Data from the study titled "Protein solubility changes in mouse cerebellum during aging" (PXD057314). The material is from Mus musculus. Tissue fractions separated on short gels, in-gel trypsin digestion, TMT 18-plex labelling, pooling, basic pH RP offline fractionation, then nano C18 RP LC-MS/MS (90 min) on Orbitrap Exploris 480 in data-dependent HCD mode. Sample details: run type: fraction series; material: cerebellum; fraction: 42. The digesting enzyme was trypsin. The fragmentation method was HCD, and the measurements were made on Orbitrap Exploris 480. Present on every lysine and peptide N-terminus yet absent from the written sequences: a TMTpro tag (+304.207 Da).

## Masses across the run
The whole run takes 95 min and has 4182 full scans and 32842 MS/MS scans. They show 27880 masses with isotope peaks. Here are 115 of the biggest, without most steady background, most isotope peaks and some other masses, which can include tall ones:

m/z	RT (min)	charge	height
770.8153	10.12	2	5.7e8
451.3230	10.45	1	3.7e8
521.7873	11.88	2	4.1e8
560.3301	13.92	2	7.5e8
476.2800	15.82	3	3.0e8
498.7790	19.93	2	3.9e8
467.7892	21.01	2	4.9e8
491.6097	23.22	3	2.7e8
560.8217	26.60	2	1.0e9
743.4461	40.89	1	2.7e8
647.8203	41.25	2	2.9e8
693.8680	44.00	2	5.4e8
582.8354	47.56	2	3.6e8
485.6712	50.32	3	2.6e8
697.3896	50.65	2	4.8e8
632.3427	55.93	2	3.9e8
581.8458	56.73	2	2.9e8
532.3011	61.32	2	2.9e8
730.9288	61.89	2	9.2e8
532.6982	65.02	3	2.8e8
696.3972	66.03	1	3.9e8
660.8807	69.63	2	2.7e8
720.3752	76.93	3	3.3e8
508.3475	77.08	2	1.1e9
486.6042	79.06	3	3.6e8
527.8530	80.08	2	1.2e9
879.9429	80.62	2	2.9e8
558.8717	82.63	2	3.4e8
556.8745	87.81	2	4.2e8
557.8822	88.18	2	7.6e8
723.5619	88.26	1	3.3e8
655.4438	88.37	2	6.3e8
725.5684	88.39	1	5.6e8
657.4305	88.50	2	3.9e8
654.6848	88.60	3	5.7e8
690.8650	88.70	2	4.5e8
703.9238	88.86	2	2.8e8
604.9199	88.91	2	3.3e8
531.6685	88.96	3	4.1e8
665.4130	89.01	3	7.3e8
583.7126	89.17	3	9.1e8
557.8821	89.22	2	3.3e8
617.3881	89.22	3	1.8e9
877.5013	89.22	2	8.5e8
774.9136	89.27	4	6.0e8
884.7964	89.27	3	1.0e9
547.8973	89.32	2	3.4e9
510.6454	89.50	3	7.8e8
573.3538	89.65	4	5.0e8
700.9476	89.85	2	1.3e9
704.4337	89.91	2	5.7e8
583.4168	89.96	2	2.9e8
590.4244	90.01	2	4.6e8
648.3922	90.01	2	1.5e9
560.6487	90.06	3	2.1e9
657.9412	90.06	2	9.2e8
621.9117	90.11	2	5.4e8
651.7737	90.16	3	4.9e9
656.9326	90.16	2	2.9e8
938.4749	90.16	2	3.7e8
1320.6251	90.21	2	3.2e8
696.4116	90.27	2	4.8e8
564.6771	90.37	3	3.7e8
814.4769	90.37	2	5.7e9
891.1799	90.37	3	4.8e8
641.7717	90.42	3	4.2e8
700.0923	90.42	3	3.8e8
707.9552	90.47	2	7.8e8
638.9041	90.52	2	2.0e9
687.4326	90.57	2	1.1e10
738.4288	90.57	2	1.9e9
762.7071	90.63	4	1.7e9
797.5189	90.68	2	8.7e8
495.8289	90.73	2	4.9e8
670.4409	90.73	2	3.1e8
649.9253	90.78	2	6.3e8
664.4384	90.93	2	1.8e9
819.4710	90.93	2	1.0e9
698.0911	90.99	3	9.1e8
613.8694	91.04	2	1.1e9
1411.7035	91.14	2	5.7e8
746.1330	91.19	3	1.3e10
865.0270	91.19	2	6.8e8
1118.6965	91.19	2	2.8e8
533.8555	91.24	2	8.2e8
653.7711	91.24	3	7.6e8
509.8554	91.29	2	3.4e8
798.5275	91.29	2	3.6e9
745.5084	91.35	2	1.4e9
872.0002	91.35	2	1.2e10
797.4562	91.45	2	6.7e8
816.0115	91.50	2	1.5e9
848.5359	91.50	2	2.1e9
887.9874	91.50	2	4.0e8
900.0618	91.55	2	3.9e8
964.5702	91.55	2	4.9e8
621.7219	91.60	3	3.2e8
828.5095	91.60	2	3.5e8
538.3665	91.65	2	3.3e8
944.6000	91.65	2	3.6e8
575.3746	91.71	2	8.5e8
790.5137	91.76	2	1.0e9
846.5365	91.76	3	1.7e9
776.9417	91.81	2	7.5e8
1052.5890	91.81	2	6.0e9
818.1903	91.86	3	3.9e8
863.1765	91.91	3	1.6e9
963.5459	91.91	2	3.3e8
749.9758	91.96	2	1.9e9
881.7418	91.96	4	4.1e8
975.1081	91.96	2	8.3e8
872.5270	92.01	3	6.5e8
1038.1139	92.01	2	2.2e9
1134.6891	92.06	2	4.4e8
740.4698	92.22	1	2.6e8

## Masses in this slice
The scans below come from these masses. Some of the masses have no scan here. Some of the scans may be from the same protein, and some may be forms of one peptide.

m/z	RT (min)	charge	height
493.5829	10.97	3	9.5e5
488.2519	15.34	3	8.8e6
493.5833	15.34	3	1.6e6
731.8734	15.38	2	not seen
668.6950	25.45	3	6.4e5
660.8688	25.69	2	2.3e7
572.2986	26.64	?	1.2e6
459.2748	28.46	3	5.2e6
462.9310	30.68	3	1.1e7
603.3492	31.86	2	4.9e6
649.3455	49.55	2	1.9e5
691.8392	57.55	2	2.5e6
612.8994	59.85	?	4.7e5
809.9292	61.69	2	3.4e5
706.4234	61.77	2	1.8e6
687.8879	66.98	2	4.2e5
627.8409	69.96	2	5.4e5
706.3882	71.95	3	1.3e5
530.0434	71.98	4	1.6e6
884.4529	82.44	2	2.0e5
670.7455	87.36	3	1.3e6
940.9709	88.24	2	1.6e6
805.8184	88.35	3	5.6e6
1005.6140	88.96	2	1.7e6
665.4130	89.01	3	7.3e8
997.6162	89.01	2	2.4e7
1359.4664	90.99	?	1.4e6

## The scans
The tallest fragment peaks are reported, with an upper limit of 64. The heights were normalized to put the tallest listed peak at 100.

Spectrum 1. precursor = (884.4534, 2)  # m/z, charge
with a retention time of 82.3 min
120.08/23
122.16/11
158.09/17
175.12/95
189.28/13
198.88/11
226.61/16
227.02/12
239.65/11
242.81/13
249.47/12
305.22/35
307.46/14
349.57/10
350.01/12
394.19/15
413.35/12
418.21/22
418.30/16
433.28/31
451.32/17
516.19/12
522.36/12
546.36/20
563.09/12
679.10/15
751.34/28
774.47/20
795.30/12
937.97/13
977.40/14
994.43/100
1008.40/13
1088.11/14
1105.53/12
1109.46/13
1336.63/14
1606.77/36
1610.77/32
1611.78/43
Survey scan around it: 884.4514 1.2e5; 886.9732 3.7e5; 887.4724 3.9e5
Call: QLLDNEGFEQDR
ID confidence: 0.99
Assigned peaks: 175.12 [y1], 418.21 [y3], 751.34 [y6], 994.43 [y8], 1109.46 [y9], 433.28 [b1], 546.36 [b2], 774.47 [b4], 158.09 [y1-NH3], 977.40 [y8-NH3], 120.08 [imm F], 305.22 [intact tag]

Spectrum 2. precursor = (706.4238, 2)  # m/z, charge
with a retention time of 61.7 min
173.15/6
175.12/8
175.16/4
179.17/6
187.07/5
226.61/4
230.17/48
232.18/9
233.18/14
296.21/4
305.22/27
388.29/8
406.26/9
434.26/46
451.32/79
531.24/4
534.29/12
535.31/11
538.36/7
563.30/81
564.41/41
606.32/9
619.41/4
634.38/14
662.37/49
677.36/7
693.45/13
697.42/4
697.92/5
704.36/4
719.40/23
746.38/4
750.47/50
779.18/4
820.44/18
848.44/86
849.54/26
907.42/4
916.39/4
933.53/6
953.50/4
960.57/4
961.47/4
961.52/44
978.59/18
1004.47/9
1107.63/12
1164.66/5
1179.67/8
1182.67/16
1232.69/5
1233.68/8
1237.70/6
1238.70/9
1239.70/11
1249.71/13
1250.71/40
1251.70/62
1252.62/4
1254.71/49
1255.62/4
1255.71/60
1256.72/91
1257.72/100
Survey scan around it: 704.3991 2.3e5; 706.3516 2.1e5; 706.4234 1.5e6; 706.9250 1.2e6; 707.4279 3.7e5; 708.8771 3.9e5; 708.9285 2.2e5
Call: EEVGEIK
ID confidence: 0.99
Assigned peaks: 451.32 [y1], 564.41 [y2], 693.45 [y3], 750.47 [y4], 849.54 [y5], 978.59 [y6], 434.26 [b1], 563.30 [b2], 662.37 [b3], 719.40 [b4], 848.44 [b5], 961.52 [b6], 960.57 [y6-H2O], 406.26 [a1], 535.31 [a2], 634.38 [a3], 820.44 [a5], 933.53 [a6], 697.42 [prec-H2O^2], 697.92 [prec-NH3^2], 187.07 [int GE], 305.22 [intact tag]

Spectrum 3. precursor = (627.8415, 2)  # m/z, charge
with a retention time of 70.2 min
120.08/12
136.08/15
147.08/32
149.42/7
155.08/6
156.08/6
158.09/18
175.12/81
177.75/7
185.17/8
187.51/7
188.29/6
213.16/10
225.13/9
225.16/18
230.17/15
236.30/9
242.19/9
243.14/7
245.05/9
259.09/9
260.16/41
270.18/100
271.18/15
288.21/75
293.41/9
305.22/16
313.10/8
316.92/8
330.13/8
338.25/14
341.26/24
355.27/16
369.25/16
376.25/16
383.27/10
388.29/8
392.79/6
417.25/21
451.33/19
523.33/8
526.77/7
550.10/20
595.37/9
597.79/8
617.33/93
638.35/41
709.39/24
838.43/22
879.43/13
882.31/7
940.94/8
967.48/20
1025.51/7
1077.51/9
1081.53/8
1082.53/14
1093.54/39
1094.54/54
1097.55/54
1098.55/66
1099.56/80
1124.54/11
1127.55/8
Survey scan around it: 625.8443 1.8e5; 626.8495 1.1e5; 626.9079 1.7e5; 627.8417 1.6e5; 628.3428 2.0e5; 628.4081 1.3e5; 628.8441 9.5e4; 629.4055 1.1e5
Call: AFDAEELR
ID confidence: 0.99
Assigned peaks: 175.12 [y1], 288.21 [y2], 417.25 [y3], 617.33 [y5], 879.43 [y7], 376.25 [b1], 523.33 [b2], 638.35 [b3], 709.39 [b4], 838.43 [b5], 967.48 [b6], 158.09 [y1-NH3], 271.18 [y2-NH3], 330.13 [int AEE], 120.08 [imm F], 305.22 [intact tag]

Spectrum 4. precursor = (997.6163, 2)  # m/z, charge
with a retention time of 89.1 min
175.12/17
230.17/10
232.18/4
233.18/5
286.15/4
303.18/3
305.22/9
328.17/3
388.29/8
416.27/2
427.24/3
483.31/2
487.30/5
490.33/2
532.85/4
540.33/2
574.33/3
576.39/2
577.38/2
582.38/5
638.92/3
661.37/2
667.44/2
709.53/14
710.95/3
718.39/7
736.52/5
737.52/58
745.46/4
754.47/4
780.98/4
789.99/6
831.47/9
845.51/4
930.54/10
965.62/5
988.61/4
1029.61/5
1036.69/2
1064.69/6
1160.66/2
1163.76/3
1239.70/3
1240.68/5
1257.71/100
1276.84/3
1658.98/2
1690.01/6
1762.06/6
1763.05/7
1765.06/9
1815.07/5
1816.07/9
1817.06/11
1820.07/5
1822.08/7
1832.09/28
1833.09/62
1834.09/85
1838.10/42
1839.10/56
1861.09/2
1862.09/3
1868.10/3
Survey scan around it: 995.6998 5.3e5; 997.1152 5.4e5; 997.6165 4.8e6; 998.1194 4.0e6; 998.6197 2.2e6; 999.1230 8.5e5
Call: KPMVVLGSSALQR
ID confidence: 0.99
Assigned peaks: 175.12 [y1], 303.18 [y2], 416.27 [y3], 487.30 [y4], 574.33 [y5], 661.37 [y6], 718.39 [y7], 831.47 [y8], 930.54 [y9], 1029.61 [y10], 1160.66 [y11], 1257.71 [y12], 737.52 [b1], 965.62 [b3], 1064.69 [b4], 1163.76 [b5], 1276.84 [b6], 638.92 [b6^2], 667.44 [b7^2], 710.95 [b8^2], 754.47 [b9^2], 789.99 [b10^2], 286.15 [y2-NH3], 1239.70 [y12-H2O], 1240.68 [y12-NH3], 745.46 [b9-H2O^2], 780.98 [b10-H2O^2], 709.53 [a1], 1036.69 [a4], 988.61 [prec-H2O^2], 328.17 [int PMV], 427.24 [int PMVV], 540.33 [int PMVVL], 305.22 [intact tag]

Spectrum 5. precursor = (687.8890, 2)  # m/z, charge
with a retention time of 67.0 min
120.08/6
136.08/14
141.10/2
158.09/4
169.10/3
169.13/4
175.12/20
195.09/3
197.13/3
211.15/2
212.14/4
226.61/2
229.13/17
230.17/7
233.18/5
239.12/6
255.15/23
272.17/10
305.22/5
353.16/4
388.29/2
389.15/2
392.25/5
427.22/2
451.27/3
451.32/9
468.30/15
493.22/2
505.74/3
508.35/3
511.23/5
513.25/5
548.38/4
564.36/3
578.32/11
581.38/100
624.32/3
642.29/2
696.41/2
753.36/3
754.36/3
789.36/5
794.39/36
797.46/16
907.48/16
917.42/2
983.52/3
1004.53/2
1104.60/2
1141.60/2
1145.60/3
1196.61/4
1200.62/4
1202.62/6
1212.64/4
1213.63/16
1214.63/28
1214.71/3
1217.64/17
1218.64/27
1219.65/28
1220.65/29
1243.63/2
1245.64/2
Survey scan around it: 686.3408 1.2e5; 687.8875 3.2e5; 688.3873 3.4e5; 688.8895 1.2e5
Call: SADTDLPVPR
ID confidence: 0.99
Assigned peaks: 175.12 [y1], 272.17 [y2], 468.30 [y4], 581.38 [y5], 696.41 [y6], 797.46 [y7], 983.52 [y9], 392.25 [b1], 578.32 [b3], 794.39 [b5], 907.48 [b6], 1004.53 [b7], 158.09 [y1-NH3], 255.15 [y2-NH3], 451.27 [y4-NH3], 564.36 [y5-NH3], 169.13 [int PV-CO], 197.13 [int PV], 211.15 [int LP], 427.22 [int TDLP], 305.22 [intact tag]

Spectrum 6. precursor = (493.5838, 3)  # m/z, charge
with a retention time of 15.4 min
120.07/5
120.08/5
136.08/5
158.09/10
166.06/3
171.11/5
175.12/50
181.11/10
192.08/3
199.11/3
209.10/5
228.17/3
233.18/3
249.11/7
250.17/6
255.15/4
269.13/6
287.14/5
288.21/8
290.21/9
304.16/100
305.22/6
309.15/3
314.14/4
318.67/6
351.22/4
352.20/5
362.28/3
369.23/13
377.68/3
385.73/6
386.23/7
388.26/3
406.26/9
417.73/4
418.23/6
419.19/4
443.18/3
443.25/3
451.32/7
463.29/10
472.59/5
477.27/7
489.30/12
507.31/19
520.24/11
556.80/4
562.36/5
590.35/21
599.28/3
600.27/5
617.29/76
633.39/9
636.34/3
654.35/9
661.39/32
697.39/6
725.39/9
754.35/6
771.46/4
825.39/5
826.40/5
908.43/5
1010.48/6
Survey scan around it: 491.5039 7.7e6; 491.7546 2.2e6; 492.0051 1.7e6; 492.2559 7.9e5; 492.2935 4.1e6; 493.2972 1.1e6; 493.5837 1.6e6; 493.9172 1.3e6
Call: TTM[Oxidation]AHPTDER
ID confidence: 0.99
Assigned peaks: 175.12 [y1], 304.16 [y2], 419.19 [y3], 520.24 [y4], 617.29 [y5], 309.15 [y5^2], 754.35 [y6], 377.68 [y6^2], 825.39 [y7], 406.26 [b1], 507.31 [b2], 654.35 [b3], 725.39 [b4], 158.09 [y1-NH3], 287.14 [y2-NH3], 599.28 [y5-H2O], 600.27 [y5-NH3], 908.43 [y8-CH4SO], 489.30 [b2-H2O], 590.35 [b3-CH4SO], 636.34 [b3-H2O], 661.39 [b4-CH4SO], 697.39 [a4], 171.11 [int PT-CO], 181.11 [int AH-CO], 199.11 [int PT], 209.10 [int AH], 314.14 [int PTD], 443.18 [int PTDE], 305.22 [intact tag], 826.40 [y7 isotope]

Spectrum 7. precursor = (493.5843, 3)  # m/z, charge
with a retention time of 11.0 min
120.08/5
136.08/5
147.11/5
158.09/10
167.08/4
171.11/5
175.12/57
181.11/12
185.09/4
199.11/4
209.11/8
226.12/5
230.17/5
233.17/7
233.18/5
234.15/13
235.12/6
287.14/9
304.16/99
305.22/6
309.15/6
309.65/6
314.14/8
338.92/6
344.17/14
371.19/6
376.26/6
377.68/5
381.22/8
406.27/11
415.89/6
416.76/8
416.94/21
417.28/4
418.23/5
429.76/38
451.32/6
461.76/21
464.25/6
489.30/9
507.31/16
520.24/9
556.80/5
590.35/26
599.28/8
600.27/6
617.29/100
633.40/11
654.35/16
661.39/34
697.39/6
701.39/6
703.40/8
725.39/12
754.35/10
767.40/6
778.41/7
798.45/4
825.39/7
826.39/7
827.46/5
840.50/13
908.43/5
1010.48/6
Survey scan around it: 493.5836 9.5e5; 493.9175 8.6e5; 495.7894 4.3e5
Same precursor as scan 6, but 4 min earlier. The peaks in common include that scan's y1, y2, y4, y5, y5^2, y6, y6^2 and y7.
Call: TTM[Oxidation]AHPTDER
ID confidence: 0.99
Assigned peaks: 175.12 [y1], 304.16 [y2], 520.24 [y4], 617.29 [y5], 309.15 [y5^2], 754.35 [y6], 377.68 [y6^2], 825.39 [y7], 406.27 [b1], 507.31 [b2], 654.35 [b3], 725.39 [b4], 158.09 [y1-NH3], 287.14 [y2-NH3], 599.28 [y5-H2O], 600.27 [y5-NH3], 908.43 [y8-CH4SO], 489.30 [b2-H2O], 590.35 [b3-CH4SO], 661.39 [b4-CH4SO], 798.45 [b5-CH4SO], 697.39 [a4], 171.11 [int PT-CO], 181.11 [int AH-CO], 199.11 [int PT], 209.11 [int AH], 235.12 [int HP], 314.14 [int PTD], 305.22 [intact tag], 826.39 [y7 isotope]

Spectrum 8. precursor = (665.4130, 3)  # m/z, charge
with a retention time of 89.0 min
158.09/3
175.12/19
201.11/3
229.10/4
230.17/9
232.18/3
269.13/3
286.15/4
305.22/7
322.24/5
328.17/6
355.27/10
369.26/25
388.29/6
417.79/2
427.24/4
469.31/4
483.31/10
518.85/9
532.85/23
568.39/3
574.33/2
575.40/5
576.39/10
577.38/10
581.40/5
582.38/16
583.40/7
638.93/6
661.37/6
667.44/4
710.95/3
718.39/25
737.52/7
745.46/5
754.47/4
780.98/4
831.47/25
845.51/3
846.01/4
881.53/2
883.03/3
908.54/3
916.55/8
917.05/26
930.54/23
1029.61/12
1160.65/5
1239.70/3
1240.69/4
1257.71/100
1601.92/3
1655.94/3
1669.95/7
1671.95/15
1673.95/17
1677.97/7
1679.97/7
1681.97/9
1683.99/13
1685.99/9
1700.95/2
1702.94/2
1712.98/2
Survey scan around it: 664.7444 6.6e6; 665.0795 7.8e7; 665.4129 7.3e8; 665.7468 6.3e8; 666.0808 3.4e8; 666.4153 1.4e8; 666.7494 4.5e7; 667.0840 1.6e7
Same neutral mass as scan 4, at another charge and at about the same time. The peaks in common include that scan's y5, y6, y7, y8, y9, y10, y11 and y12.
Call: KPMVVLGSSALQR
ID confidence: 0.99
Assigned peaks: 175.12 [y1], 574.33 [y5], 661.37 [y6], 718.39 [y7], 831.47 [y8], 930.54 [y9], 1029.61 [y10], 1160.65 [y11], 1257.71 [y12], 737.52 [b1], 369.26 [b1^2], 417.79 [b2^2], 483.31 [b3^2], 532.85 [b4^2], 582.38 [b5^2], 638.93 [b6^2], 667.44 [b7^2], 710.95 [b8^2], 754.47 [b9^2], 158.09 [y1-NH3], 286.15 [y2-NH3], 1239.70 [y12-H2O], 1240.69 [y12-NH3], 745.46 [b9-H2O^2], 780.98 [b10-H2O^2], 201.11 [int PM-CO], 229.10 [int PM], 328.17 [int PMV], 427.24 [int PMVV], 305.22 [intact tag]

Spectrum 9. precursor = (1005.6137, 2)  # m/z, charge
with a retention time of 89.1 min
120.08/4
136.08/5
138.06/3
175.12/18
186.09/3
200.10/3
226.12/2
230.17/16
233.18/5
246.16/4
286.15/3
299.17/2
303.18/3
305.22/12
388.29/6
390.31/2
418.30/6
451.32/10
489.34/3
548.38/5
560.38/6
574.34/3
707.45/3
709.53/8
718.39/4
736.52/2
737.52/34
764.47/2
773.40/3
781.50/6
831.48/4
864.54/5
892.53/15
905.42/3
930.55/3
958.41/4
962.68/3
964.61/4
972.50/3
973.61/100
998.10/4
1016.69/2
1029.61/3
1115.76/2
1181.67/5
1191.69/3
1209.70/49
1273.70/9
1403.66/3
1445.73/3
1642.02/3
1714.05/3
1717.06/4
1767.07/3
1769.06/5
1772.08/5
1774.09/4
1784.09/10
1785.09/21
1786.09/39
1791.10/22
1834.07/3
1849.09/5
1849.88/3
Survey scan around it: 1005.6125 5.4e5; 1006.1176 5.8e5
Relative to scan 4, the neutral mass is about 15.99 Da heavier. The peaks in common include scan 4's b1, y1, y2, y5, y7, y8, y9 and y10. Shifted by that mass: that scan's y12 to 1273.70.
Call: KPM[Oxidation]VVLGSSALQR
ID confidence: 0.99
Assigned peaks: 175.12 [y1], 303.18 [y2], 574.34 [y5], 718.39 [y7], 831.48 [y8], 930.55 [y9], 1029.61 [y10], 1273.70 [y12], 737.52 [b1], 286.15 [y2-NH3], 1209.70 [y12-CH4SO], 1016.69 [b4-CH4SO], 1115.76 [b5-CH4SO], 709.53 [a1], 973.61 [prec-CH4SO^2], 305.22 [intact tag]

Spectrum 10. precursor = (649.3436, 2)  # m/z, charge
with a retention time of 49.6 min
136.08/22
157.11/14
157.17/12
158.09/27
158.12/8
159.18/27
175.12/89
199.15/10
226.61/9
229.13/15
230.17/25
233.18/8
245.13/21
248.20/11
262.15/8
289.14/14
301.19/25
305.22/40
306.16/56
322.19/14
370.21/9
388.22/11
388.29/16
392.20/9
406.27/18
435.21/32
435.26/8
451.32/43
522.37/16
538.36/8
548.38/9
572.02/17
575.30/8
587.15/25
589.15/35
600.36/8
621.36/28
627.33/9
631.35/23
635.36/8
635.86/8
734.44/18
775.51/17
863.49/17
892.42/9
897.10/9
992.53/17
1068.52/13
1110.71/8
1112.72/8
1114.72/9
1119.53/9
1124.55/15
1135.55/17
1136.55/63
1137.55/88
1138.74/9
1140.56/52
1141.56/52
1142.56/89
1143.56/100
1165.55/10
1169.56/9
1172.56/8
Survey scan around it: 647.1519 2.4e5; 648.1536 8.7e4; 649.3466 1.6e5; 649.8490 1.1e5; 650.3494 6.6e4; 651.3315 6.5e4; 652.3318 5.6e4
Call: TTNLEEMR
ID confidence: 0.99
Assigned peaks: 175.12 [y1], 306.16 [y2], 435.21 [y3], 892.42 [y7], 406.27 [b1], 621.36 [b3], 734.44 [b4], 863.49 [b5], 992.53 [b6], 157.11 [y1-H2O], 158.09 [y1-NH3], 289.14 [y2-NH3], 305.22 [intact tag]

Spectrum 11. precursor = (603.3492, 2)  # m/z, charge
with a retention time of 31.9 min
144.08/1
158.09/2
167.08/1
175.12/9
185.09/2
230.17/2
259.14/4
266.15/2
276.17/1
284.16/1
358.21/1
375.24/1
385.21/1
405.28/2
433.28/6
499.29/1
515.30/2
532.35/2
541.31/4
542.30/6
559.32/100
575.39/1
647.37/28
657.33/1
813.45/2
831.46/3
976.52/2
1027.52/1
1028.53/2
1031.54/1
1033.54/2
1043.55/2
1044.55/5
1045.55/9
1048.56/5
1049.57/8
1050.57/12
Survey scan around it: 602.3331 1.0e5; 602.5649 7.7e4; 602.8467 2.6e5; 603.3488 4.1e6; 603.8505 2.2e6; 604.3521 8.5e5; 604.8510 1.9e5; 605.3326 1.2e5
Call: QVDPSVTR
ID confidence: 0.99
Assigned peaks: 175.12 [y1], 276.17 [y2], 375.24 [y3], 559.32 [y5], 433.28 [b1], 532.35 [b2], 647.37 [b3], 831.46 [b5], 158.09 [y1-NH3], 259.14 [y2-NH3], 358.21 [y3-NH3], 541.31 [y5-H2O], 542.30 [y5-NH3], 657.33 [y6-NH3], 813.45 [b5-H2O], 405.28 [a1], 167.08 [int PS-H2O], 185.09 [int PS], 266.15 [int PSV-H2O], 284.16 [int PSV], 385.21 [int PSVT]

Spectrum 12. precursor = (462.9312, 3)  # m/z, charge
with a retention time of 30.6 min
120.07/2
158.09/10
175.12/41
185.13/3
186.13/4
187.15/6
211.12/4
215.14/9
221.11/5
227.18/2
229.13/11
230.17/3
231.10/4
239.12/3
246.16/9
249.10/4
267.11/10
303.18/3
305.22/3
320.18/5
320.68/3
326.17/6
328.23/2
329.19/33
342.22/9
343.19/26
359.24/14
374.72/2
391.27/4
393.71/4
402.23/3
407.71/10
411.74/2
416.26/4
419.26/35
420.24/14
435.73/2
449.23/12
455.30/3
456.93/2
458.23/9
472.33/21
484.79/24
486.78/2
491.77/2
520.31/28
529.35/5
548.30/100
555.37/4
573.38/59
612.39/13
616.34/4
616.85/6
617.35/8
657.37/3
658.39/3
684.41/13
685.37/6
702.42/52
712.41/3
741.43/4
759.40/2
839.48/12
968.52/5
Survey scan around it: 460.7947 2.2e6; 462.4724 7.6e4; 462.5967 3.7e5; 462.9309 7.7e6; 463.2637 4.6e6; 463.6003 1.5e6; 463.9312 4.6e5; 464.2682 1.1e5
Call: NEHETLLAR
ID confidence: 0.99
Assigned peaks: 175.12 [y1], 246.16 [y2], 359.24 [y3], 472.33 [y4], 573.38 [y5], 702.42 [y6], 839.48 [y7], 420.24 [y7^2], 968.52 [y8], 419.26 [b1], 548.30 [b2], 685.37 [b3], 343.19 [b3^2], 407.71 [b4^2], 458.23 [b5^2], 158.09 [y1-NH3], 229.13 [y2-NH3], 342.22 [y3-NH3], 455.30 [y4-NH3], 555.37 [y5-H2O], 684.41 [y6-H2O], 449.23 [b5-H2O^2], 391.27 [a1], 520.31 [a2], 657.37 [a3], 456.93 [prec-H2O^3], 185.13 [int LA], 187.15 [int TL-CO], 215.14 [int TL], 227.18 [int LL], 231.10 [int ET], 239.12 [int EH-CO], 249.10 [int EH-H2O], 267.11 [int EH], 328.23 [int TLL], 305.22 [intact tag]
Likely co-fragmented peptide: DAREPVIGAR (3+), giving 303.18 [y3], 416.26 [y4], 612.39 [y6], 741.43 [y7]

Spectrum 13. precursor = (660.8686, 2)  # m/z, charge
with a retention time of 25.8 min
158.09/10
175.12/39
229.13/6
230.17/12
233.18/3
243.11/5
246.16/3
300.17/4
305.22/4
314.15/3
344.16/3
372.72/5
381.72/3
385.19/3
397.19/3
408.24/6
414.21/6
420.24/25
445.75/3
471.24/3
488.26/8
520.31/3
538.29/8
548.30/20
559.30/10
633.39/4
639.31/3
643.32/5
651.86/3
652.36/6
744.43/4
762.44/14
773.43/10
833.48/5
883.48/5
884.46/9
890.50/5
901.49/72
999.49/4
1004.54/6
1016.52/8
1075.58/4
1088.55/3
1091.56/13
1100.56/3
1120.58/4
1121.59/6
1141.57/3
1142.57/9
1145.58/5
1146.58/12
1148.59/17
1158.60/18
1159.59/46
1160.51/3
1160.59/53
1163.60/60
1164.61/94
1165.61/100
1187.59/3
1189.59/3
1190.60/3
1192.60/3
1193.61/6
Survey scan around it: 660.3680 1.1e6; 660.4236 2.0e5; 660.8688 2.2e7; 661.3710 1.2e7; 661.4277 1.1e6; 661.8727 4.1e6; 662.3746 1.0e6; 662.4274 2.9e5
Call: DQITAGNAAR
ID confidence: 0.99
Assigned peaks: 175.12 [y1], 246.16 [y2], 488.26 [y5], 559.30 [y6], 773.43 [y8], 901.49 [y9], 420.24 [b1], 548.30 [b2], 762.44 [b4], 833.48 [b5], 890.50 [b6], 1004.54 [b7], 1075.58 [b8], 158.09 [y1-NH3], 229.13 [y2-NH3], 300.17 [y3-NH3], 414.21 [y4-NH3], 471.24 [y5-NH3], 643.32 [y7-NH3], 883.48 [y9-H2O], 884.46 [y9-NH3], 744.43 [b4-H2O], 520.31 [a2], 633.39 [a3], 651.86 [prec-H2O^2], 652.36 [prec-NH3^2], 243.11 [int AGN], 314.15 [int AGNA], 344.16 [int TAGN], 305.22 [intact tag]

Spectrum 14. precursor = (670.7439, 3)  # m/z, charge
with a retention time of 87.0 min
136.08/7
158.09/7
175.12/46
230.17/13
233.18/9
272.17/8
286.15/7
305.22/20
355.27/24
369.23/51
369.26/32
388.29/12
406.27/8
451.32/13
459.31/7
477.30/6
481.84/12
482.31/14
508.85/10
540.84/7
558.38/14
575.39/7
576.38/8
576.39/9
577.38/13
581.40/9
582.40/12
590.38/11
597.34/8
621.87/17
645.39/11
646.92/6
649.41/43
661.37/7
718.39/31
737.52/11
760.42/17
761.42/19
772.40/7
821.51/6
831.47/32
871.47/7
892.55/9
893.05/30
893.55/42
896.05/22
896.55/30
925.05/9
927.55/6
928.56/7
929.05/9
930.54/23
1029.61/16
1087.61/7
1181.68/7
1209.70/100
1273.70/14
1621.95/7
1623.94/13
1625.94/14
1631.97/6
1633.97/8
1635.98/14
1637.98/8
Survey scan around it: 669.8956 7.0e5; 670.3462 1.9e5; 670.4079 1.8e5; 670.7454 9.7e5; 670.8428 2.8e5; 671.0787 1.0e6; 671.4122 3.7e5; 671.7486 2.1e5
The same neutral mass as scan 9, in a different charge state, but 2 min earlier. Shared peaks include that scan's b1, y1, y7, y8, y9, y10 and y12.
Call: KPM[Oxidation]VVLGSSALQR
ID confidence: 0.99
Assigned peaks: 175.12 [y1], 661.37 [y6], 718.39 [y7], 831.47 [y8], 930.54 [y9], 1029.61 [y10], 1273.70 [y12], 737.52 [b1], 369.26 [b1^2], 540.84 [b4^2], 590.38 [b5^2], 646.92 [b6^2], 158.09 [y1-NH3], 286.15 [y2-NH3], 1209.70 [y12-CH4SO], 649.41 [prec-CH4SO^3], 305.22 [intact tag]

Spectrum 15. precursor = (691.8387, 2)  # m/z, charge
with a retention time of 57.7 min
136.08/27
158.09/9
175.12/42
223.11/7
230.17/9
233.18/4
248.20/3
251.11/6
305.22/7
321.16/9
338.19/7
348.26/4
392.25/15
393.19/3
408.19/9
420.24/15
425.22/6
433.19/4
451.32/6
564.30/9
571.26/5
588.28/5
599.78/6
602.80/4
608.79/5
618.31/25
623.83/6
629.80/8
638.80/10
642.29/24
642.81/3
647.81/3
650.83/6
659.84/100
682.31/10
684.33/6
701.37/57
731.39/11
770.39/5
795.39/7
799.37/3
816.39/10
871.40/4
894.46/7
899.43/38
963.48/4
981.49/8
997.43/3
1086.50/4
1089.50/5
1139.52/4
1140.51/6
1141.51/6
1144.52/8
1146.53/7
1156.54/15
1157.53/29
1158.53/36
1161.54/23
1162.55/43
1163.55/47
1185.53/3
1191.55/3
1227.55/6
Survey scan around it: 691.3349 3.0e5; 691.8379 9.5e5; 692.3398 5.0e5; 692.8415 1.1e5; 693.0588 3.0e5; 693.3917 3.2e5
Call: DM[Oxidation]DLYSYR
ID confidence: 0.99
Assigned peaks: 175.12 [y1], 338.19 [y2], 425.22 [y3], 588.28 [y4], 701.37 [y5], 816.39 [y6], 420.24 [b1], 682.31 [b3], 795.39 [b4], 158.09 [y1-NH3], 321.16 [y2-NH3], 408.19 [y3-NH3], 571.26 [y4-NH3], 799.37 [y6-NH3], 899.43 [y7-CH4SO], 618.31 [b3-CH4SO], 731.39 [b4-CH4SO], 894.46 [b5-CH4SO], 981.49 [b6-CH4SO], 392.25 [a1], 659.84 [prec-CH4SO^2], 136.08 [imm Y], 305.22 [intact tag]

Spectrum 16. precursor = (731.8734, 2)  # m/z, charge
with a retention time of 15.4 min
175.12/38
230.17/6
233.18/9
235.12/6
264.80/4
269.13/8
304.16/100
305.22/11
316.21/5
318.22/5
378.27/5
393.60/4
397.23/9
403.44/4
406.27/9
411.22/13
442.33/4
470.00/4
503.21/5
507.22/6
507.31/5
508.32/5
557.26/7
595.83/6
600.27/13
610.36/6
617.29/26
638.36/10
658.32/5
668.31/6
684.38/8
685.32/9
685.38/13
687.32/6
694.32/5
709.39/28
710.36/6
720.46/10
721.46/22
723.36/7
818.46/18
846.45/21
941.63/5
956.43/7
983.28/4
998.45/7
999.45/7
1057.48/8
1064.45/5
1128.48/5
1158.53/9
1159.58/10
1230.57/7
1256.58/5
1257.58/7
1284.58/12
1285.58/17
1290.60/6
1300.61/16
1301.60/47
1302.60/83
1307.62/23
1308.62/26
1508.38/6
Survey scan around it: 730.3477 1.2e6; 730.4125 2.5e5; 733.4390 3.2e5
Compared with scan 6, this peptide measures about 16.00 Da lighter. The peaks in common include that scan's b1, b2, y1, y2 and y5. Moved by the same mass: that scan's b3 to 638.36, b4 to 709.39.
Call: TTMAHPTDER
ID confidence: 0.99
Assigned peaks: 175.12 [y1], 304.16 [y2], 617.29 [y5], 956.43 [y8], 1057.48 [y9], 406.27 [b1], 507.31 [b2], 638.36 [b3], 709.39 [b4], 846.45 [b5], 1159.58 [b8], 503.21 [y4-NH3], 600.27 [y5-NH3], 378.27 [a1], 610.36 [a3], 818.46 [a5], 723.36 [prec-NH3^2], 305.22 [intact tag]

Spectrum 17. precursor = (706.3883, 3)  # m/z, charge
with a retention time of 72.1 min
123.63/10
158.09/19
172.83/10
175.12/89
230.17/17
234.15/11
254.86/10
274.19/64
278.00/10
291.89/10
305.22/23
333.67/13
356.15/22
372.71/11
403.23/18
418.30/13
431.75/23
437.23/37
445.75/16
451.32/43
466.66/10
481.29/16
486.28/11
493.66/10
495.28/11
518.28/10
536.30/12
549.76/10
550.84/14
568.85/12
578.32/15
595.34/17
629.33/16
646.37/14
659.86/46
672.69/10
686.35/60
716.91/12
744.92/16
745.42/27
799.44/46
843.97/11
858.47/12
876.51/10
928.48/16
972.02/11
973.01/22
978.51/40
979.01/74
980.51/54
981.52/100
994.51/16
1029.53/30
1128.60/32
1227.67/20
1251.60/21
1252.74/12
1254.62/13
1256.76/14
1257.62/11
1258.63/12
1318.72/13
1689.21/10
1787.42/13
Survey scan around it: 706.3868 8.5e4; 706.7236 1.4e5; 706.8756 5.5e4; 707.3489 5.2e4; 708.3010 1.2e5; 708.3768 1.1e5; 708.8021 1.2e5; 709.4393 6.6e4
Call: HRYEVVTELGPEEVR
ID confidence: 0.99
Assigned peaks: 175.12 [y1], 274.19 [y2], 403.23 [y3], 629.33 [y5], 686.35 [y6], 799.44 [y7], 928.48 [y8], 1029.53 [y9], 1128.60 [y10], 1227.67 [y11], 445.75 [b4^2], 495.28 [b5^2], 595.34 [b7^2], 1318.72 [b8], 659.86 [b8^2], 744.92 [b10^2], 972.02 [b14^2], 158.09 [y1-NH3], 372.71 [b3-NH3^2], 437.23 [b4-NH3^2], 486.28 [b5-H2O^2], 536.30 [b6-NH3^2], 356.15 [int PEE], 305.22 [intact tag], 745.42 [b10^2 isotope]

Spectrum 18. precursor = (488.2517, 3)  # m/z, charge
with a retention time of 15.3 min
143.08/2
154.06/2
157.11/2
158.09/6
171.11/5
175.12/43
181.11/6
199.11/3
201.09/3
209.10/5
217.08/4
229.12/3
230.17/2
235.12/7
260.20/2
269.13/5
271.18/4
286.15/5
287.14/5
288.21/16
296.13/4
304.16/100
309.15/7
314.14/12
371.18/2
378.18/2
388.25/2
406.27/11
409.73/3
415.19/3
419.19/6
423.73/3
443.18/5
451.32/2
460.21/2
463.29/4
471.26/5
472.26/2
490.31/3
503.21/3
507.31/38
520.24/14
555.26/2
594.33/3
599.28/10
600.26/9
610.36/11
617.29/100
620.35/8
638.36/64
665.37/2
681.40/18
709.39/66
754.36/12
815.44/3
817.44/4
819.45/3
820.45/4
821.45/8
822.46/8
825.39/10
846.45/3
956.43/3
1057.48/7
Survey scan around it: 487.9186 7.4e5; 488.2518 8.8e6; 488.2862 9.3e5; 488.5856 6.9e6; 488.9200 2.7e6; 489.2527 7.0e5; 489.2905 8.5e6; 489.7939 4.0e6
The same neutral mass as scan 16, at another charge and at about the same time. Shared peaks include scan 16's b3, b4, b5, y1, y2, y5, y8 and y9.
Call: TTMAHPTDER
ID confidence: 0.99
Assigned peaks: 175.12 [y1], 304.16 [y2], 419.19 [y3], 520.24 [y4], 617.29 [y5], 309.15 [y5^2], 754.36 [y6], 825.39 [y7], 956.43 [y8], 1057.48 [y9], 406.27 [b1], 507.31 [b2], 638.36 [b3], 709.39 [b4], 846.45 [b5], 423.73 [b5^2], 472.26 [b6^2], 157.11 [y1-H2O], 158.09 [y1-NH3], 286.15 [y2-H2O], 287.14 [y2-NH3], 503.21 [y4-NH3], 599.28 [y5-H2O], 600.26 [y5-NH3], 620.35 [b3-H2O], 610.36 [a3], 681.40 [a4], 171.11 [int PT-CO], 181.11 [int AH-CO], 199.11 [int PT], 209.10 [int AH], 217.08 [int TD], 235.12 [int HP], 296.13 [int PTD-H2O], 314.14 [int PTD], 443.18 [int PTDE]

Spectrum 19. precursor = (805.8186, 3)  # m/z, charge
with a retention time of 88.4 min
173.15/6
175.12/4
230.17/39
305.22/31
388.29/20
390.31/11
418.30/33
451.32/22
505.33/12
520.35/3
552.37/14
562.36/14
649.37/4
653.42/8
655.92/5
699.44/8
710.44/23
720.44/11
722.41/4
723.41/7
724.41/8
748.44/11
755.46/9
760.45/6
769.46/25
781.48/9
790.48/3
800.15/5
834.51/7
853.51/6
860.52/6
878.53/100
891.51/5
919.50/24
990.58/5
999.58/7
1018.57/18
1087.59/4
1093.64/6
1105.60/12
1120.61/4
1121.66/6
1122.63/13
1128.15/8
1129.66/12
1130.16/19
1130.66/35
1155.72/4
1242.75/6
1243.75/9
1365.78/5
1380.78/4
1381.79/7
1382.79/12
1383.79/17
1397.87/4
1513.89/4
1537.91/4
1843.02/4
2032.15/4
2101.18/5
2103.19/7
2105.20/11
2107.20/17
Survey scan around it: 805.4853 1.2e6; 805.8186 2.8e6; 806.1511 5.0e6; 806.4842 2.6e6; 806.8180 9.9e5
Call: LSGWGNVSKPAGTTK
ID confidence: 0.99
Assigned peaks: 451.32 [y1], 552.37 [y2], 653.42 [y3], 710.44 [y4], 781.48 [y5], 878.53 [y6], 655.92 [y7^2], 1397.87 [y8], 699.44 [y8^2], 834.51 [y11^2], 999.58 [y14^2], 418.30 [b1], 505.33 [b2], 562.36 [b3], 748.44 [b4], 919.50 [b6], 1018.57 [b7], 1105.60 [b8], 1537.91 [b9], 769.46 [b9^2], 853.51 [b11^2], 860.52 [y6-H2O], 1087.59 [b8-H2O], 760.45 [b9-H2O^2], 390.31 [a1], 720.44 [a4], 891.51 [a6], 990.58 [a7], 800.15 [prec-NH3^3], 520.35 [int SK], 305.22 [intact tag]

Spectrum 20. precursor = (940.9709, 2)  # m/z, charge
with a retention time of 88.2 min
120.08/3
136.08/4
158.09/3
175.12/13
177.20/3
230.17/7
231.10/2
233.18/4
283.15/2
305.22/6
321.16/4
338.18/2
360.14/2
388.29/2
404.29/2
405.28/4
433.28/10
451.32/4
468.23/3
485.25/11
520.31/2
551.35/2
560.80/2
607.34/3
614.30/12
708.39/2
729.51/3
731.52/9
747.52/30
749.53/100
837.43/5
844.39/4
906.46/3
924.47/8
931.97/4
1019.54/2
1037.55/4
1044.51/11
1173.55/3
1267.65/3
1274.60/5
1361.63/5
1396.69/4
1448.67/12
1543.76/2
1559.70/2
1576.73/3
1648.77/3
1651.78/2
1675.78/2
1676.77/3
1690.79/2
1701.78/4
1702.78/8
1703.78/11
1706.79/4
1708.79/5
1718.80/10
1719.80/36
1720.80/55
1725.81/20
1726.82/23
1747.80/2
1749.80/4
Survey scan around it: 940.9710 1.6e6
Call: QSSTESITEEFYR
ID confidence: 0.99
Assigned peaks: 175.12 [y1], 338.18 [y2], 485.25 [y3], 614.30 [y4], 844.39 [y6], 1044.51 [y8], 1173.55 [y9], 1274.60 [y10], 1361.63 [y11], 1448.67 [y12], 433.28 [b1], 520.31 [b2], 607.34 [b3], 708.39 [b4], 837.43 [b5], 924.47 [b6], 1037.55 [b7], 1267.65 [b9], 1396.69 [b10], 1543.76 [b11], 158.09 [y1-NH3], 321.16 [y2-NH3], 468.23 [y3-NH3], 906.46 [b6-H2O], 1019.54 [b7-H2O], 405.28 [a1], 931.97 [prec-H2O^2], 360.14 [int TEE], 120.08 [imm F], 136.08 [imm Y], 305.22 [intact tag]

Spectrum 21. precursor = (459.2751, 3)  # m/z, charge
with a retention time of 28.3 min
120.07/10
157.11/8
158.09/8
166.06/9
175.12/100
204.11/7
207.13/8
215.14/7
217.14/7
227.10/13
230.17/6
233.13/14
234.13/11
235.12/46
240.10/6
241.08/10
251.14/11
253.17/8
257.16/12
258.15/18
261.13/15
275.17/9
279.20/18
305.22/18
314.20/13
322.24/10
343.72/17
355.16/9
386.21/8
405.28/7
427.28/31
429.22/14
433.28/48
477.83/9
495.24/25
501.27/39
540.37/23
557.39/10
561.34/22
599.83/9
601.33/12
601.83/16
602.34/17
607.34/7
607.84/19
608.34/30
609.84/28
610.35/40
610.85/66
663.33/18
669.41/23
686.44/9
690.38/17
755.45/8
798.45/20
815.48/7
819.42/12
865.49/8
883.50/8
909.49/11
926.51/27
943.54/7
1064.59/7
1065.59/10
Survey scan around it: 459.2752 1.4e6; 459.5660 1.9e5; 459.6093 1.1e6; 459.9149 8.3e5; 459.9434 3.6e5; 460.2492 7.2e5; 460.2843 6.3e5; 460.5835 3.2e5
Call: QQEEILRR
ID confidence: 0.99
Assigned peaks: 175.12 [y1], 557.39 [y4], 279.20 [y4^2], 686.44 [y5], 343.72 [y5^2], 815.48 [y6], 943.54 [y7], 433.28 [b1], 561.34 [b2], 690.38 [b3], 819.42 [b4], 157.11 [y1-H2O], 158.09 [y1-NH3], 314.20 [y2-NH3], 427.28 [y3-NH3], 540.37 [y4-NH3], 669.41 [y5-NH3], 798.45 [y6-NH3], 926.51 [y7-NH3], 405.28 [a1], 305.22 [intact tag]

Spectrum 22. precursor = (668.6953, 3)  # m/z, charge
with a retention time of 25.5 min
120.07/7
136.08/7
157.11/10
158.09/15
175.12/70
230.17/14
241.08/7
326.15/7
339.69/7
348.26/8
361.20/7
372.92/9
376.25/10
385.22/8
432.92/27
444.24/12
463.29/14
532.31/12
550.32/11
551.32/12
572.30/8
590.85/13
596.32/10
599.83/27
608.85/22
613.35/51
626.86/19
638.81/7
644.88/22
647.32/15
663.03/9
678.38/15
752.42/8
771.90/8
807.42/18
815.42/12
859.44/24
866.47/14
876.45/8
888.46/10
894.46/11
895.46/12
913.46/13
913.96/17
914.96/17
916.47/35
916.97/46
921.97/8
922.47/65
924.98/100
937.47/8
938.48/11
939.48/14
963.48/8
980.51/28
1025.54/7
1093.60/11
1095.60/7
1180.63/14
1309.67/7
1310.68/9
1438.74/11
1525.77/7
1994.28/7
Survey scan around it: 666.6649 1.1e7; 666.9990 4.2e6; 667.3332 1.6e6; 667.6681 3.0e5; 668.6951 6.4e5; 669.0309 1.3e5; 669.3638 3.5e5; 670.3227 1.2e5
Call: ASSQESINNRPNNLR
ID confidence: 0.99
Assigned peaks: 175.12 [y1], 613.35 [y5], 376.25 [b1], 463.29 [b2], 550.32 [b3], 678.38 [b4], 807.42 [b5], 894.46 [b6], 157.11 [y1-H2O], 158.09 [y1-NH3], 596.32 [y5-NH3], 752.42 [y6-NH3], 866.47 [y7-NH3], 980.51 [y8-NH3], 1093.60 [y9-NH3], 1180.63 [y10-NH3], 1309.67 [y11-NH3], 532.31 [b3-H2O], 876.45 [b6-H2O], 348.26 [a1], 663.03 [prec-NH3^3], 326.15 [int PNN], 895.46 [b6 isotope], 1310.68 [y11-NH3 isotope]

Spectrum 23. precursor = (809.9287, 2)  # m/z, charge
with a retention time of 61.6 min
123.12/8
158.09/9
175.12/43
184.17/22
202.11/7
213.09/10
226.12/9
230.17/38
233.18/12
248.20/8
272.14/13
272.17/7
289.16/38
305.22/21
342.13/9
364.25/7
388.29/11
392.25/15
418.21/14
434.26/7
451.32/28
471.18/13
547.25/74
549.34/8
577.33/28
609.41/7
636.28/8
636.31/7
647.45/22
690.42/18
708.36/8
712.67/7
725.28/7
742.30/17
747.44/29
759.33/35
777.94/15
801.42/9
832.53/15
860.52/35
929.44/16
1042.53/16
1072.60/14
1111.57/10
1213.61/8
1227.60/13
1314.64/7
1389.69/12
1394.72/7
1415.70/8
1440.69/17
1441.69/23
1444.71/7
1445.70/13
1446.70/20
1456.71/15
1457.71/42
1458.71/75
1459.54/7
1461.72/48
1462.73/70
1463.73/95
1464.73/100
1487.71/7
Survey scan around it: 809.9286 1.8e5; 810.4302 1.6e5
Call: SGQLGLPDEENR
ID confidence: 0.99
Assigned peaks: 175.12 [y1], 289.16 [y2], 418.21 [y3], 547.25 [y4], 759.33 [y6], 929.44 [y8], 1042.53 [y9], 1227.60 [y11], 392.25 [b1], 577.33 [b3], 690.42 [b4], 747.44 [b5], 860.52 [b6], 1072.60 [b8], 158.09 [y1-NH3], 272.14 [y2-NH3], 742.30 [y6-NH3], 364.25 [a1], 549.34 [a3], 832.53 [a6], 801.42 [prec-NH3^2], 342.13 [int PDE], 471.18 [int PDEE], 305.22 [intact tag]

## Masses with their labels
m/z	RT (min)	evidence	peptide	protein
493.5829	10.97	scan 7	TTM[Oxidation]AHPTDER	Sphkap
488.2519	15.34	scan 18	TTMAHPTDER	Sphkap
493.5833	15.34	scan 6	TTM[Oxidation]AHPTDER	Sphkap
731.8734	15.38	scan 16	TTMAHPTDER	Sphkap
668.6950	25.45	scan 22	ASSQESINNRPNNLR	Kcnk10
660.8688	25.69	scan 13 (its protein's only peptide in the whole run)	DQITAGNAAR	Paics (rests on one peptide)
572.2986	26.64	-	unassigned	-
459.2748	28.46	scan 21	QQEEILRR	Gigyf2
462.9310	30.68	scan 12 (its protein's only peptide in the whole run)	NEHETLLAR	Tub (rests on one peptide)
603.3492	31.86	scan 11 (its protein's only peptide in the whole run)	QVDPSVTR	Memo1 (rests on one peptide)
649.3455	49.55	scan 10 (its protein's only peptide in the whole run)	TTNLEEMR	Iqce (rests on one peptide)
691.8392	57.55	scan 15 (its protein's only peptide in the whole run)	DM[Oxidation]DLYSYR	Aldh6a1 (rests on one peptide)
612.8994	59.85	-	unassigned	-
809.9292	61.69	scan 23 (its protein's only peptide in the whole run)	SGQLGLPDEENR	Scg2 (rests on one peptide)
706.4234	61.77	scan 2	EEVGEIK	Kcnk10
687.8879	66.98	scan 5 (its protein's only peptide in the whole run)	SADTDLPVPR	Npat (rests on one peptide)
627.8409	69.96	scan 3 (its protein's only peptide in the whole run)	AFDAEELR	B4galnt1 (rests on one peptide)
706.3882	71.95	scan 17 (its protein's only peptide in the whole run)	HRYEVVTELGPEEVR	Ddhd1 (rests on one peptide)
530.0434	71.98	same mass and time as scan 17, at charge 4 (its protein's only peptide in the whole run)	HRYEVVTELGPEEVR	Ddhd1 (rests on one peptide)
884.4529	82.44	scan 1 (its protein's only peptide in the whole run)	QLLDNEGFEQDR	Tbc1d9 (rests on one peptide)
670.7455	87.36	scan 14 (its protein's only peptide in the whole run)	KPM[Oxidation]VVLGSSALQR	Ndufs1 (rests on one peptide)
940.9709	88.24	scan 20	QSSTESITEEFYR	Sphkap
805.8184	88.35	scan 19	LSGWGNVSKPAGTTK	Gigyf2
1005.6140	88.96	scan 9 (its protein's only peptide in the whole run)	KPM[Oxidation]VVLGSSALQR	Ndufs1 (rests on one peptide)
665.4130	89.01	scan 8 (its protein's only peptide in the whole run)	KPMVVLGSSALQR	Ndufs1 (rests on one peptide)
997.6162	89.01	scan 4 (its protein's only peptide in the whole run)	KPMVVLGSSALQR	Ndufs1 (rests on one peptide)
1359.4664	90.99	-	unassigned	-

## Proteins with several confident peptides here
- Scans 2 and 22: 2 peptides of Potassium channel subfamily K member 10 (Kcnk10, Q8BUW1). These scans cover residues 328-334 and 407-421 of its 535 residues.
- Scans 6, 7, 16, 18 and 20: 2 peptides of A-kinase anchor protein SPHKAP (Sphkap, Q6NSW3). These scans cover residues 687-696 and 1169-1181 of its 1687 residues.
- Scans 19 and 21: 2 peptides of GRB10-interacting GYF protein 2 (Gigyf2, Q6Y7W8). These scans cover residues 765-772 and 988-1002 of its 1291 residues.